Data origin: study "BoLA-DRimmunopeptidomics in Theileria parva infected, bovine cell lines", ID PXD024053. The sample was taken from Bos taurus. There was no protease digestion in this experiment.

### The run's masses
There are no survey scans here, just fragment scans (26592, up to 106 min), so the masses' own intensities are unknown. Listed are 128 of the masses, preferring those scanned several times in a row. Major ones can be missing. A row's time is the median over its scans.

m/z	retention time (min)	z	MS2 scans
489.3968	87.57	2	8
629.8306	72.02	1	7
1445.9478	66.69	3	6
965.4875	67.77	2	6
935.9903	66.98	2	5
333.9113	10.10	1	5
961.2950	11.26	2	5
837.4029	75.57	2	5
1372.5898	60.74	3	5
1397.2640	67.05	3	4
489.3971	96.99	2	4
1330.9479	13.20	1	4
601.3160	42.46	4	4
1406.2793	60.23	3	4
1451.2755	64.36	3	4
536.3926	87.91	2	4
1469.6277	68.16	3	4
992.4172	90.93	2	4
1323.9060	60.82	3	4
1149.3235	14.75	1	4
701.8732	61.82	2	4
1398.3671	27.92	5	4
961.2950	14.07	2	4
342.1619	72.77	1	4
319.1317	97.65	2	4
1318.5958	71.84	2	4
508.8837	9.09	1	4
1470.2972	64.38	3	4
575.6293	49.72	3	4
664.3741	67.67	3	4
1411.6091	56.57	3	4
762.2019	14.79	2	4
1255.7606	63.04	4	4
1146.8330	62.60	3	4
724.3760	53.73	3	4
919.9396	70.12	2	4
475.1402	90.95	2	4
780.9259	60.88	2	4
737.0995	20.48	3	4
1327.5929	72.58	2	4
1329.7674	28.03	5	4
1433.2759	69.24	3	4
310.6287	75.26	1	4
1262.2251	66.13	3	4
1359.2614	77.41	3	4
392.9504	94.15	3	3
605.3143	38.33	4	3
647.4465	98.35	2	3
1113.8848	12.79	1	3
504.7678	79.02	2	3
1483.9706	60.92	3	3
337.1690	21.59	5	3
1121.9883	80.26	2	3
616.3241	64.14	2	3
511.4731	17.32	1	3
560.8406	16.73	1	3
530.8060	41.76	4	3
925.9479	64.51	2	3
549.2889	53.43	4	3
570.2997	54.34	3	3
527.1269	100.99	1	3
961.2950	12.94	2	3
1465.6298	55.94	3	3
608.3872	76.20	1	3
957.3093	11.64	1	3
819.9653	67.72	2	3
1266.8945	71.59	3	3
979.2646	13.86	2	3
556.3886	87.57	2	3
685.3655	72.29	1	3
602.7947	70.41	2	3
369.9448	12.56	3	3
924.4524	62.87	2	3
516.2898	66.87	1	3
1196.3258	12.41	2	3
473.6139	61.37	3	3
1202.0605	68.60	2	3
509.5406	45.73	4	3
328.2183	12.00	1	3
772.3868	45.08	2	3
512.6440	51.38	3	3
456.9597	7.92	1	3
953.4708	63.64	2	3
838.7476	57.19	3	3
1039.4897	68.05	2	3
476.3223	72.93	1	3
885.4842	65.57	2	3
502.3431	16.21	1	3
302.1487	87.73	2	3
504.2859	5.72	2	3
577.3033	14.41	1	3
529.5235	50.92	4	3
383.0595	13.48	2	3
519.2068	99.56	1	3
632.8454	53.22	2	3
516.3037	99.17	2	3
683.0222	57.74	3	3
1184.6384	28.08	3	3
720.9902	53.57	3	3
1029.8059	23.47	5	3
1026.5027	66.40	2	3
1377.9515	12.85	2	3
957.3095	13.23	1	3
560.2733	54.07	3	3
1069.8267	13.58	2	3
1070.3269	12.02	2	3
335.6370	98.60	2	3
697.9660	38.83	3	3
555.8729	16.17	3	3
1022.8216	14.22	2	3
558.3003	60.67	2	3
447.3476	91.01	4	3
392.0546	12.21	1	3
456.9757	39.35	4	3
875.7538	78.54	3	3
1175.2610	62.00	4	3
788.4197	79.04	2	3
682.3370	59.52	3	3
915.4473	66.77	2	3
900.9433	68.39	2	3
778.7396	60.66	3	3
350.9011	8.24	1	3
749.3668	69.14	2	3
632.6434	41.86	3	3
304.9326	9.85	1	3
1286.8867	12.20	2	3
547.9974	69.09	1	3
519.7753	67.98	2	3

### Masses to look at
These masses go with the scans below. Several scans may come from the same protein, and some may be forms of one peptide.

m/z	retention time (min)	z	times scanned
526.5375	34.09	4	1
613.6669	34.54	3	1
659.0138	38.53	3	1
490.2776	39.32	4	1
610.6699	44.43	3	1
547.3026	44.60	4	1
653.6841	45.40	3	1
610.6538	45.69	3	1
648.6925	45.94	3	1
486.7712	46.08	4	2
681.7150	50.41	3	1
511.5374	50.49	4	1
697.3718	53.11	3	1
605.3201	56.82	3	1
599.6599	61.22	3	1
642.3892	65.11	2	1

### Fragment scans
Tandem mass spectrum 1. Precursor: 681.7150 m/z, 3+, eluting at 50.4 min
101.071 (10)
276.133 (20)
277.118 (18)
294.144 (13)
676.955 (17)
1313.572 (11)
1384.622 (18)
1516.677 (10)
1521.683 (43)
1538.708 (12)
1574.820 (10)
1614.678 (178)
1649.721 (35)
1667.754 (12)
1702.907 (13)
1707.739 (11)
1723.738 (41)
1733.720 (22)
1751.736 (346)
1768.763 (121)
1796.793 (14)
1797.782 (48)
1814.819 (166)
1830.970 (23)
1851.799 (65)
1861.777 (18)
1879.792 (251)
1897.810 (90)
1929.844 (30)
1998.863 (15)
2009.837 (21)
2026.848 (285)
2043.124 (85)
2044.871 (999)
Candidate peptides:
  VIQKAAIQALRKMELSDE [60%]
Protein: Apolipoprotein B (APOB, E1BNR0), if the peptide is right
Peaks accounted for: 1574.820 [y14] | 1702.907 [y15] | 1830.970 [y16] | 2043.124 [precursor] | 101.071 [Q immonium]

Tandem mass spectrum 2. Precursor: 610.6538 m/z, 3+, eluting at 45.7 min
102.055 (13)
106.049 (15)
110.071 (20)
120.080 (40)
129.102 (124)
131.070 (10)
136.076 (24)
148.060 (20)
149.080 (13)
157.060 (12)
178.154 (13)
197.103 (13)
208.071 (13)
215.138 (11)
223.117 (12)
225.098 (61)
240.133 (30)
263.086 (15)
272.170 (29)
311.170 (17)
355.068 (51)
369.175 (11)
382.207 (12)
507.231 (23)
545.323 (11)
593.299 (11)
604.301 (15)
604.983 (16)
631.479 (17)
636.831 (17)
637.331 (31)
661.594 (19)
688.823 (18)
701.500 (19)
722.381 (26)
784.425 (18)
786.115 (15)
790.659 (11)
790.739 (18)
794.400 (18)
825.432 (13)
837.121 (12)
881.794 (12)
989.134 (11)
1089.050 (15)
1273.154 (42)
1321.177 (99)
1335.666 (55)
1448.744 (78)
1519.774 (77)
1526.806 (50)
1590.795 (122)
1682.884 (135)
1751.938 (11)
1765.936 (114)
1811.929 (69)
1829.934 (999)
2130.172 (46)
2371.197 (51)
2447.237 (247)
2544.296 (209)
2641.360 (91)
Candidate peptides:
  [Gln->pyro-Glu]-QKAAIQALRKM[Oxidation]ELSDE [90%]
Protein: Apolipoprotein B (APOB, E1BNR0)
Peaks accounted for: 148.060 [y1] | 263.086 [y2] | 604.301 [y10^2] | 1448.744 [y12] | 1519.774 [y13] | 240.133 [b2] | 311.170 [b3] | 382.207 [b4] | 784.425 [b14^2] | 1682.884 [b15] | 1526.806 [y14-CH4SO] | 1829.934 [precursor] | 102.055 [E immonium]

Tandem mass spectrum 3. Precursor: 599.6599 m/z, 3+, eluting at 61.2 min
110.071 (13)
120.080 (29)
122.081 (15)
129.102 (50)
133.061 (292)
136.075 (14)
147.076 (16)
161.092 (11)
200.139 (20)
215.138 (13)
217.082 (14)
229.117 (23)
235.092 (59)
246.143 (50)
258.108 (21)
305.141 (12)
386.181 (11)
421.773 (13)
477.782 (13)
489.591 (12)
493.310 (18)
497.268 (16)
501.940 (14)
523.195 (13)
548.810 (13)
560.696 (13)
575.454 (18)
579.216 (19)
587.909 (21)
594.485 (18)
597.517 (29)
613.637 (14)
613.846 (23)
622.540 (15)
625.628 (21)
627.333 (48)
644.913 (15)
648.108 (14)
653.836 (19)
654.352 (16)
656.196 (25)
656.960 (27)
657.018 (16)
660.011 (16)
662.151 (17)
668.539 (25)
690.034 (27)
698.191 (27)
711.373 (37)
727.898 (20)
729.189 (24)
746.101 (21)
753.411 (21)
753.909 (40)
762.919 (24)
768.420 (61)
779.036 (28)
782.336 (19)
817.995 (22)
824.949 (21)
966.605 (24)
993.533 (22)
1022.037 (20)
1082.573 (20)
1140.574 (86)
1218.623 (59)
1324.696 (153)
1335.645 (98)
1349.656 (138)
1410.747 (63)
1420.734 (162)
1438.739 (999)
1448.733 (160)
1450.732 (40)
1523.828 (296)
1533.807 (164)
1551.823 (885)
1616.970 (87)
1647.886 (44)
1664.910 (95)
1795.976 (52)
Candidate peptides:
  EQVKNFVASHIANILN [90%]
Protein: Apolipoprotein B (APOB, E1BNR0)
Peaks accounted for: 133.061 [y1] | 246.143 [y2] | 258.108 [b2] | 1140.574 [b10] | 627.333 [b11^2] | 1324.696 [b12] | 1438.739 [b13] | 1551.823 [b14] | 1664.910 [b15] | 229.117 [y2-NH3] | 1420.734 [b13-H2O] | 1533.807 [b14-H2O] | 1647.886 [b15-NH3] | 1410.747 [a13] | 1523.828 [a14] | 110.071 [H immonium] | 120.080 [F immonium]

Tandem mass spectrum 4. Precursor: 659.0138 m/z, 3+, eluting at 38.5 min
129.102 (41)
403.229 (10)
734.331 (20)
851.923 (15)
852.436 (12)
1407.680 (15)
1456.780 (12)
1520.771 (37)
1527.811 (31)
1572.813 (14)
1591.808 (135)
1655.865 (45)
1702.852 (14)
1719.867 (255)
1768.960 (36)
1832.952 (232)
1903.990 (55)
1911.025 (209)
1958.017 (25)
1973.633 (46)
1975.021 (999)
Candidate peptides:
  AAIQALRKM[Oxidation]ELSDEVRE [99%]
Protein: Apolipoprotein B (APOB, E1BNR0)
Peaks accounted for: 403.229 [y3] | 734.331 [y6] | 1407.680 [y11] | 1520.771 [y12] | 1591.808 [y13] | 1719.867 [y14] | 1832.952 [y15] | 1903.990 [y16] | 1572.813 [b14] | 1456.780 [y12-CH4SO] | 1527.811 [y13-CH4SO] | 1655.865 [y14-CH4SO] | 1702.852 [y14-NH3] | 851.923 [y14-NH3^2] | 1768.960 [y15-CH4SO] | 1975.021 [precursor]

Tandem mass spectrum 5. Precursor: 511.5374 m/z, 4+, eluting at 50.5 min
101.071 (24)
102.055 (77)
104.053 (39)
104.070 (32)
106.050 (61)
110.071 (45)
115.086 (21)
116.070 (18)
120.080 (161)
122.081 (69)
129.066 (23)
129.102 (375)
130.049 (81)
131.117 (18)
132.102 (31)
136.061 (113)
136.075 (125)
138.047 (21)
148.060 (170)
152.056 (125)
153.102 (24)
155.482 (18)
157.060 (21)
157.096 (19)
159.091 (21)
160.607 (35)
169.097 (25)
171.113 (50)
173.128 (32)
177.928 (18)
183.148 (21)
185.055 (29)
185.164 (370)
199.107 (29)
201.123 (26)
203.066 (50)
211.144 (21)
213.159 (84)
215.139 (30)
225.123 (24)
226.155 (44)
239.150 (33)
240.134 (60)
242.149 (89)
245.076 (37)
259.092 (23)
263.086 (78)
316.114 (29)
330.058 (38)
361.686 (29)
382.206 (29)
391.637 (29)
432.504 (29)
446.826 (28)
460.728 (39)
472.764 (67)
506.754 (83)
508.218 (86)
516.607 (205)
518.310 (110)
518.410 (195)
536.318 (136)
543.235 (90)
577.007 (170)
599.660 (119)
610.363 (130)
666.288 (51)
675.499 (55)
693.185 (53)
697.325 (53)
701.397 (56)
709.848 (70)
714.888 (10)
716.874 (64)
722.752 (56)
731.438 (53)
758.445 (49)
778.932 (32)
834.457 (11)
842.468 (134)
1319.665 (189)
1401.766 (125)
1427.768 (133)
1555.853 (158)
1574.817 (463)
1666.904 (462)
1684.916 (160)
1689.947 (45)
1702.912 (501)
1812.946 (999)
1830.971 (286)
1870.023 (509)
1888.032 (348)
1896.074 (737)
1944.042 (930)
Against scan 2, the neutral mass is about 213.18 Da heavier. Recurring here: scan 2's y1 and y2. Moved by the same mass: scan 2's b15 to 1896.074 (b17 here).
Candidate peptides:
  VIQKAAIQALRKMELSDE [90%]
Protein: Apolipoprotein B (APOB, E1BNR0)
Peaks accounted for: 148.060 [y1] | 263.086 [y2] | 1319.665 [y11] | 716.874 [y12^2] | 1574.817 [y14] | 1702.912 [y15] | 1830.971 [y16] | 1944.042 [y17] | 213.159 [b2] | 1896.074 [b17] | 130.049 [y1-H2O] | 245.076 [y2-H2O] | 1684.916 [y15-H2O] | 1812.946 [y16-H2O] | 226.155 [b4-H2O^2] | 185.164 [a2] | 173.128 [LS-CO internal] | 185.055 [SD-H2O internal] | 201.123 [LS internal] | 203.066 [SD internal] | 242.149 [IQ internal] | 101.071 [Q immonium] | 102.055 [E immonium] | 104.053 [M immonium]

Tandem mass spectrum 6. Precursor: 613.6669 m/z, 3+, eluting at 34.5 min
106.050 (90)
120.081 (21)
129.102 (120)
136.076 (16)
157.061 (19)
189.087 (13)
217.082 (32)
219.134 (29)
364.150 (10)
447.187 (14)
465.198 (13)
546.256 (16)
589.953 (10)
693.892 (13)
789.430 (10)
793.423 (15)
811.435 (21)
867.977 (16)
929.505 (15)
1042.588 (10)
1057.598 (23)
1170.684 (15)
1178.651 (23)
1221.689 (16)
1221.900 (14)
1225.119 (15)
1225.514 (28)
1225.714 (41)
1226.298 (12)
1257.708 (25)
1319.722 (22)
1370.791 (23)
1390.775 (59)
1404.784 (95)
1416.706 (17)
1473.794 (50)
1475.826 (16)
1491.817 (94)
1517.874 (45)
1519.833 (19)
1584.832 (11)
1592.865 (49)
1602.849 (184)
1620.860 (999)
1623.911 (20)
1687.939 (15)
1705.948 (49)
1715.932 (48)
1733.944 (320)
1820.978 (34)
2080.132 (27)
Candidate peptides:
  TDFTVKTKKGNVATEIS [99%]
Protein: Apolipoprotein B (APOB, E1BNR0)
Peaks accounted for: 106.050 [y1] | 219.134 [y2] | 217.082 [b2] | 364.150 [b3] | 465.198 [b4] | 1319.722 [b12] | 1390.775 [b13] | 1491.817 [b14] | 1620.860 [b15] | 1733.944 [b16] | 1257.708 [y12-H2O] | 447.187 [b4-H2O] | 546.256 [b5-H2O] | 1473.794 [b14-H2O] | 1602.849 [b15-H2O] | 1715.932 [b16-H2O] | 189.087 [a2] | 1592.865 [a15] | 1705.948 [a16] | 120.081 [F immonium]

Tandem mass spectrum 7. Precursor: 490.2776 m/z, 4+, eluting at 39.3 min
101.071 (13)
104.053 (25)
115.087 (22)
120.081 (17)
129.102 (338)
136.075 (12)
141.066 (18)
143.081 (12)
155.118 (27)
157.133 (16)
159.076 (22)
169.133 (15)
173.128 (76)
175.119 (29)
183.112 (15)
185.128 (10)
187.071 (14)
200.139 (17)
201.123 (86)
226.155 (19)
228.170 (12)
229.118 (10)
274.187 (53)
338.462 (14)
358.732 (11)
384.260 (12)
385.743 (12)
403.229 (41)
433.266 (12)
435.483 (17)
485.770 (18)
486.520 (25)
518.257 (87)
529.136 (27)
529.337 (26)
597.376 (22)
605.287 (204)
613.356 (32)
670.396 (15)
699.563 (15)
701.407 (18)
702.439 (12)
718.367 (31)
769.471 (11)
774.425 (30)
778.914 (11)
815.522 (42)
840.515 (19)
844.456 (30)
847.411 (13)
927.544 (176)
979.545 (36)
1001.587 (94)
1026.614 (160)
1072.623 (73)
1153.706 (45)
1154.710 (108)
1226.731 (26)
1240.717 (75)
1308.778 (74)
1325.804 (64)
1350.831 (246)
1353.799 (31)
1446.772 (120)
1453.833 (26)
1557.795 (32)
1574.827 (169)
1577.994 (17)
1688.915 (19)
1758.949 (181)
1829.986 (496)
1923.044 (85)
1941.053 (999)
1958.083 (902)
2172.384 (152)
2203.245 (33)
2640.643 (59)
Candidate peptides:
  KAAIQALRKMELSDEVR [99%]
Protein: Apolipoprotein B (APOB, E1BNR0)
Peaks accounted for: 175.119 [y1] | 274.187 [y2] | 403.229 [y3] | 518.257 [y4] | 605.287 [y5] | 718.367 [y6] | 847.411 [y7] | 1446.772 [y12] | 1574.827 [y13] | 844.456 [y14^2] | 1758.949 [y15] | 1829.986 [y16] | 200.139 [b2] | 384.260 [b4] | 1240.717 [b11] | 1353.799 [b12] | 1557.795 [y13-NH3] | 778.914 [y13-H2O^2] | 183.112 [b2-NH3] | 1325.804 [a12] | 485.770 [precursor-H2O^4] | 979.545 [precursor^2] | 1958.083 [precursor] | 101.071 [Q immonium] | 104.053 [M immonium]

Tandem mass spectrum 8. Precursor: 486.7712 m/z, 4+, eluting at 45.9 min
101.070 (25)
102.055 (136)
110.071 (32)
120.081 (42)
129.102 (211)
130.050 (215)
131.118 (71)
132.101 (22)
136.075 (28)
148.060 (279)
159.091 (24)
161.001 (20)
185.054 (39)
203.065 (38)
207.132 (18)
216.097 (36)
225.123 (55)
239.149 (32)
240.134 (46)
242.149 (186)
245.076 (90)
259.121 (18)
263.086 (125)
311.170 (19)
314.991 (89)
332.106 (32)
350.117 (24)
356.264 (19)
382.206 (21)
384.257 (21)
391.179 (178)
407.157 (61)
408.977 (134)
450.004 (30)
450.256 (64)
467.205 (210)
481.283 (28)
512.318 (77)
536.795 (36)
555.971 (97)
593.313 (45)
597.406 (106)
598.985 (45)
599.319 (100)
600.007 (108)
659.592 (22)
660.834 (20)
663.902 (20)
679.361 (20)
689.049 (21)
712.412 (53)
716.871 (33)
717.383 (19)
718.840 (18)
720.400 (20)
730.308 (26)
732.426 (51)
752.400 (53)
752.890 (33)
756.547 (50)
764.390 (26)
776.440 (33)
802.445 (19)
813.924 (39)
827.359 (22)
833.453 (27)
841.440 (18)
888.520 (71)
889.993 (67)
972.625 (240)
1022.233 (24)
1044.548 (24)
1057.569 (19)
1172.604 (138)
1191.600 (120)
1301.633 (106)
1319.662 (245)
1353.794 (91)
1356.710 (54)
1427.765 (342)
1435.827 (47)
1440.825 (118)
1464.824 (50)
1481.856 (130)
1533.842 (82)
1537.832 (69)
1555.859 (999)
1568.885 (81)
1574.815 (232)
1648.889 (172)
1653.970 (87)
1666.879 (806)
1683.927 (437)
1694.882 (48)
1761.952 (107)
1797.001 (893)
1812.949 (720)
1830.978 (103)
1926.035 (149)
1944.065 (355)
Relative to scan 5, the neutral mass is about 99.06 Da lighter. Recurring here: scan 5's y1, y2, y11, y12^2, y14 and y16. Moved by the same mass: scan 5's b17 to 1797.001 (b16 here).
Candidate peptides:
  IQKAAIQALRKMELSDE [99%]
Protein: Apolipoprotein B (APOB, E1BNR0)
Peaks accounted for: 148.060 [y1] | 263.086 [y2] | 350.117 [y3] | 1191.600 [y10] | 1319.662 [y11] | 716.871 [y12^2] | 752.400 [y13^2] | 1574.815 [y14] | 1830.978 [y16] | 242.149 [b2] | 512.318 [b5] | 1481.856 [b13] | 1797.001 [b16] | 130.050 [y1-H2O] | 245.076 [y2-H2O] | 332.106 [y3-H2O] | 1812.949 [y16-H2O] | 225.123 [b2-NH3] | 1464.824 [b13-NH3] | 732.426 [b13-H2O^2] | 889.993 [b16-H2O^2] | 1944.065 [precursor] | 384.257 [KAAI internal] | 101.070 [Q immonium] | 102.055 [E immonium]

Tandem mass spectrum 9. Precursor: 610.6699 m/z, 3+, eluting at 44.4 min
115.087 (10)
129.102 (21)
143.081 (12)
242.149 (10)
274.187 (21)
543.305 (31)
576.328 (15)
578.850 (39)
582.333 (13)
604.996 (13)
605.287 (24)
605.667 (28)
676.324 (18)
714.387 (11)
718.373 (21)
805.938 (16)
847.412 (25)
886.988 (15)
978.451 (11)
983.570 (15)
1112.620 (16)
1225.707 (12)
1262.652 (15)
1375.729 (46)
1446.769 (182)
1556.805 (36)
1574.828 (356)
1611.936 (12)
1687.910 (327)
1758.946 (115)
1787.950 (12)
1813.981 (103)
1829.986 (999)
Relative to scan 7, this peptide measures about 128.09 Da lighter. The peaks in common include that scan's y2, y5, y6, y7, y12, y13 and y15. Shifted by that mass: that scan's b11 to 1112.620 (b10 here), b12 to 1225.707 (b11 here).
Candidate peptides:
  AAIQALRKMELSDEVR [99%]
Protein: Apolipoprotein B (APOB, E1BNR0)
Peaks accounted for: 274.187 [y2] | 605.287 [y5] | 718.373 [y6] | 847.412 [y7] | 978.451 [y8] | 1262.652 [y10] | 1375.729 [y11] | 1446.769 [y12] | 1574.828 [y13] | 1687.910 [y14] | 1758.946 [y15] | 143.081 [b2] | 983.570 [b9] | 1112.620 [b10] | 1225.707 [b11] | 714.387 [b13^2] | 1556.805 [b14] | 115.087 [a2] | 604.996 [precursor-NH3^3] | 1829.986 [precursor] | 242.149 [IQ internal]

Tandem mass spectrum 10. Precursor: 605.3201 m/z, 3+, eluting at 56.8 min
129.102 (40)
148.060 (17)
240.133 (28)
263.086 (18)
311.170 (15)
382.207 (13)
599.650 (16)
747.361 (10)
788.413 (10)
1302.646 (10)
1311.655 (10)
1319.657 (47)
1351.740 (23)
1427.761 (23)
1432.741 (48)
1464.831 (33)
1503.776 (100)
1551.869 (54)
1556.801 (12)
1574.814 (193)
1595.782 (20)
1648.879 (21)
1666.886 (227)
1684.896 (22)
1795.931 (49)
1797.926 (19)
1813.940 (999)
Compared with scan 2, this peptide measures about 16.00 Da lighter. Shared peaks include scan 2's b2, b3, b4, y1 and y2. Moved by the same mass: that scan's b15 to 1666.886, y12 to 1432.741, y13 to 1503.776.
Candidate peptides:
  [Gln->pyro-Glu]-QKAAIQALRKMELSDE [99%]
Protein: Apolipoprotein B (APOB, E1BNR0)
Peaks accounted for: 148.060 [y1] | 263.086 [y2] | 1319.657 [y11] | 1432.741 [y12] | 1503.776 [y13] | 1574.814 [y14] | 240.133 [b2] | 311.170 [b3] | 382.207 [b4] | 1351.740 [b12] | 1464.831 [b13] | 1551.869 [b14] | 1666.886 [b15] | 1556.801 [y14-H2O] | 1684.896 [y15-H2O] | 1648.879 [b15-H2O] | 1813.940 [precursor]

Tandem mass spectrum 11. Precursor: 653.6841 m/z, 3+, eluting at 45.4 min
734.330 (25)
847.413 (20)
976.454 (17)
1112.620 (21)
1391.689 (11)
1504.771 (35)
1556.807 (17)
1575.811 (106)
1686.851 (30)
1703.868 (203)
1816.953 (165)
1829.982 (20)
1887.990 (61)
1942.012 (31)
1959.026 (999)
Compared with scan 4, this peptide measures about 15.99 Da lighter. The peaks in common include that scan's y6. Moved by the same mass: that scan's b14 to 1556.807, y11 to 1391.689, y12 to 1504.771, y13 to 1575.811, y14 to 1703.868.
Candidate peptides:
  AAIQALRKMELSDEVRE [99%]
Protein: Apolipoprotein B (APOB, E1BNR0)
Peaks accounted for: 734.330 [y6] | 847.413 [y7] | 976.454 [y8] | 1391.689 [y11] | 1504.771 [y12] | 1575.811 [y13] | 1703.868 [y14] | 1816.953 [y15] | 1887.990 [y16] | 1112.620 [b10] | 1556.807 [b14] | 1686.851 [y14-NH3] | 1959.026 [precursor]

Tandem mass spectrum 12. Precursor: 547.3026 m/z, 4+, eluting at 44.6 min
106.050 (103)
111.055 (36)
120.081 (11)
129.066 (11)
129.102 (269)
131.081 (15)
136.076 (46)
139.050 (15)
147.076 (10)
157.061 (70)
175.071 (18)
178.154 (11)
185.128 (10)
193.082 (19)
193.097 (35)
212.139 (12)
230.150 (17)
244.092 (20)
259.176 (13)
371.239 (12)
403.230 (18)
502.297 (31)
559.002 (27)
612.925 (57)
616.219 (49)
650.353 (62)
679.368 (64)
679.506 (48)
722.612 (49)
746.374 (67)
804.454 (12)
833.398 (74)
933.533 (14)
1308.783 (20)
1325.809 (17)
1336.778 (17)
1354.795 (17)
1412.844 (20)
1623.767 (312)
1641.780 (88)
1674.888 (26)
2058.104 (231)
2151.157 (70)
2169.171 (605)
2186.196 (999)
Compared with scan 7, the neutral mass is about 228.10 Da heavier. Moved by the same mass: scan 7's y1 to 403.230 (y3 here), y2 to 502.297 (y4 here), y4 to 746.374 (y6 here), y5 to 833.398 (y7 here), y12 to 1674.888 (y14 here).
Candidate peptides:
  KAAIQALRKMELSDEVREV [90%]
Protein: Apolipoprotein B (APOB, E1BNR0)
Peaks accounted for: 403.230 [y3] | 502.297 [y4] | 746.374 [y6] | 833.398 [y7] | 1674.888 [y14] | 2058.104 [y18] | 1336.778 [b12-NH3] | 2186.196 [precursor]

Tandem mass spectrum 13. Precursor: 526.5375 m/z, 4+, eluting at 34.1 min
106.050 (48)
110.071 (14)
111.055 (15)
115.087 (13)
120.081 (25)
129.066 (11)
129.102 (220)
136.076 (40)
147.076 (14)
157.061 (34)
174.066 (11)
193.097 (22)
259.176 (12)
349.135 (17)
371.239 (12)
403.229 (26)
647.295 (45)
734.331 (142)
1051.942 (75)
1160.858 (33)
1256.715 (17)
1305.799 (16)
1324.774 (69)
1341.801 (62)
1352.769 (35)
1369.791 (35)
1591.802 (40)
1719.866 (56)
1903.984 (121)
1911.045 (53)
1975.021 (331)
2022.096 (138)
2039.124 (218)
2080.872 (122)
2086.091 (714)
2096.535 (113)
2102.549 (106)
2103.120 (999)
Against scan 4, the neutral mass is about 128.10 Da heavier. Shared peaks include scan 4's y3, y6, y13, y14 and y16.
Candidate peptides:
  KAAIQALRKM[Oxidation]ELSDEVRE [90%]
Protein: Apolipoprotein B (APOB, E1BNR0)
Peaks accounted for: 403.229 [y3] | 647.295 [y5] | 734.331 [y6] | 1591.802 [y13] | 1719.866 [y14] | 1903.984 [y16] | 1975.021 [y17] | 1256.715 [b11] | 1369.791 [b12] | 1305.799 [b12-CH4SO] | 1352.769 [b12-NH3] | 1341.801 [a12] | 2103.120 [precursor]

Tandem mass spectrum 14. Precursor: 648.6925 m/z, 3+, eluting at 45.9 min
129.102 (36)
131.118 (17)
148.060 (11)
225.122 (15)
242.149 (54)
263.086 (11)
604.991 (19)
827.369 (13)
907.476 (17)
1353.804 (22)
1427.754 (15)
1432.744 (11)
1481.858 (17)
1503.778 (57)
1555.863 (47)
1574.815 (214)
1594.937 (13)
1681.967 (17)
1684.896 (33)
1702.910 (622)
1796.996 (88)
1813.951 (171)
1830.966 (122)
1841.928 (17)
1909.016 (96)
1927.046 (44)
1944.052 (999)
The same neutral mass as scan 8, at another charge and at about the same time. Shared peaks include that scan's b2, b13, b16, y1, y2, y14 and y16.
Candidate peptides:
  IQKAAIQALRKMELSDE [99%]
Protein: Apolipoprotein B (APOB, E1BNR0)
Peaks accounted for: 148.060 [y1] | 263.086 [y2] | 1432.744 [y12] | 1503.778 [y13] | 1574.815 [y14] | 1702.910 [y15] | 1830.966 [y16] | 242.149 [b2] | 1481.858 [b13] | 1594.937 [b14] | 1681.967 [b15] | 1796.996 [b16] | 1684.896 [y15-H2O] | 1813.951 [y16-NH3] | 907.476 [y16-NH3^2] | 225.122 [b2-NH3] | 1944.052 [precursor]

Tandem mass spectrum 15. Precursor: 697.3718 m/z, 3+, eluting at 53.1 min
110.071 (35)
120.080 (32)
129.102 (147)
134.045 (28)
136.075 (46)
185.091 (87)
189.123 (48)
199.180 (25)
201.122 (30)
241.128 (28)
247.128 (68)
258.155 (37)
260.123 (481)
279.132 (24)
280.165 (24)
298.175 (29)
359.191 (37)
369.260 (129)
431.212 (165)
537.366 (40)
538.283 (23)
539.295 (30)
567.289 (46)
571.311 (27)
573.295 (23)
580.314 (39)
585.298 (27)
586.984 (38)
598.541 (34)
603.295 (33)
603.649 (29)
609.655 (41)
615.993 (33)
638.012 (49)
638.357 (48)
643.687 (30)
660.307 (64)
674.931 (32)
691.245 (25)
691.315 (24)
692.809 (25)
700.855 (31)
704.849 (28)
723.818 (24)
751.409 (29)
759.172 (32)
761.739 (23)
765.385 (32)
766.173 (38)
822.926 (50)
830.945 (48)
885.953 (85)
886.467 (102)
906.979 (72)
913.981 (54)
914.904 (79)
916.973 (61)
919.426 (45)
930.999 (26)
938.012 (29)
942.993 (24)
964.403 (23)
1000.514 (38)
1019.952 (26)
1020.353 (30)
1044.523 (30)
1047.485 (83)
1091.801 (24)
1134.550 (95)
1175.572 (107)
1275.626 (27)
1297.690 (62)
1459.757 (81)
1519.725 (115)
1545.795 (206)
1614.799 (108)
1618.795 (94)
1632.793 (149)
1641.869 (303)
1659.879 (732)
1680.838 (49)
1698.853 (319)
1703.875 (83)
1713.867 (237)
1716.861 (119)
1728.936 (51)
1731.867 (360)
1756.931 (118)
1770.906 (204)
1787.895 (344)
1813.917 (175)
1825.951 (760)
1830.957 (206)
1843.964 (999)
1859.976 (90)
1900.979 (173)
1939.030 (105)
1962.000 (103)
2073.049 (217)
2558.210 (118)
Candidate peptides:
  KFSRSYQFSKSISLPSLD [90%]
Protein: Apolipoprotein B (APOB, E1BNR0)
Peaks accounted for: 134.045 [y1] | 247.128 [y2] | 431.212 [y4] | 1962.000 [y17] | 1044.523 [b8] | 1459.757 [b12] | 1659.879 [b14] | 1756.931 [b15] | 1843.964 [b16] | 765.385 [b13-NH3^2] | 1641.869 [b14-H2O] | 1825.951 [b16-H2O] | 1939.030 [b17-H2O] | 1728.936 [a15] | 280.165 [SLP-H2O internal] | 298.175 [SLP internal] | 120.080 [F immonium] | 136.075 [Y immonium]
Likely co-fragmented peptide: RVLPPNWKYESSTASALVA, charge 3, m/z 697.04; its peaks: 189.123 [y2] | 369.260 [b3] | 1716.861 [b15] | 1787.895 [b16] | 1900.979 [b17]

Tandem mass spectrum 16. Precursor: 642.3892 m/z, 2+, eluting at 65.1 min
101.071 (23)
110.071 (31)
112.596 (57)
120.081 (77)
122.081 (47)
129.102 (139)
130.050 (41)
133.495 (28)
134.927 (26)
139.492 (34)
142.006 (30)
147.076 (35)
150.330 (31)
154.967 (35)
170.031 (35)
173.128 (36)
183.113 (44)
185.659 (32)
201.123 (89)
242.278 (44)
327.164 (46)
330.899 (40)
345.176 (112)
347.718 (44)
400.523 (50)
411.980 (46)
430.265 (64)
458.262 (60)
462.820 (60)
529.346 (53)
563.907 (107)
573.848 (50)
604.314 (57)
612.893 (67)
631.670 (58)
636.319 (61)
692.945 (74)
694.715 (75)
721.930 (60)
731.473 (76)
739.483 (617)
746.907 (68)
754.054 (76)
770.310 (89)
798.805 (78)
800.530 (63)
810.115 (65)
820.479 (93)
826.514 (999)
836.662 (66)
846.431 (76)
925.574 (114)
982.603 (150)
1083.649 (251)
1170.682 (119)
Candidate peptides:
  ISTGVSPLALIRG [99%]
Protein: Apolipoprotein B (APOB, E1BNR0)
Peaks accounted for: 529.346 [y5] | 739.483 [y7] | 826.514 [y8] | 925.574 [y9] | 982.603 [y10] | 1083.649 [y11] | 1170.682 [y12] | 201.123 [b2] | 458.262 [b5] | 183.113 [b2-H2O] | 173.128 [a2] | 430.265 [a5] | 345.176 [STGV internal]

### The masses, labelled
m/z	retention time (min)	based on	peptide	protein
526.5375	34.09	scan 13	KAAIQALRKM[Oxidation]ELSDEVRE	APOB
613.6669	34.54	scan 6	TDFTVKTKKGNVATEIS	APOB
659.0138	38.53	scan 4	AAIQALRKM[Oxidation]ELSDEVRE	APOB
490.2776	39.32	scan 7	KAAIQALRKMELSDEVR	APOB
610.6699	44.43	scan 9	AAIQALRKMELSDEVR	APOB
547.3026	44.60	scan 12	KAAIQALRKMELSDEVREV	APOB
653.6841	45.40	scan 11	AAIQALRKMELSDEVRE	APOB
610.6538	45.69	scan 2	[Gln->pyro-Glu]-QKAAIQALRKM[Oxidation]ELSDE	APOB
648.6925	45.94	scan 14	IQKAAIQALRKMELSDE	APOB
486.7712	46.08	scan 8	IQKAAIQALRKMELSDE	APOB
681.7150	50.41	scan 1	VIQKAAIQALRKMELSDE (uncertain)	APOB, if the peptide is right
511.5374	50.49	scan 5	VIQKAAIQALRKMELSDE	APOB
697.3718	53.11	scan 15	KFSRSYQFSKSISLPSLD	APOB
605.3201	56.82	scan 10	[Gln->pyro-Glu]-QKAAIQALRKMELSDE	APOB
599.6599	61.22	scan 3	EQVKNFVASHIANILN	APOB
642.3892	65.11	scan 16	ISTGVSPLALIRG	APOB

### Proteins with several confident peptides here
- Scans 2, 3, 4, 5, 6, 7, 8, 9, 10, 11, 12, 13, 14, 15 and 16: 12 peptides of Apolipoprotein B (APOB, E1BNR0). These scans cover residues 185-201, 215-227, 519-540, 584-599 and 629-646 of its 4567 residues. Scan 1 may belong here too.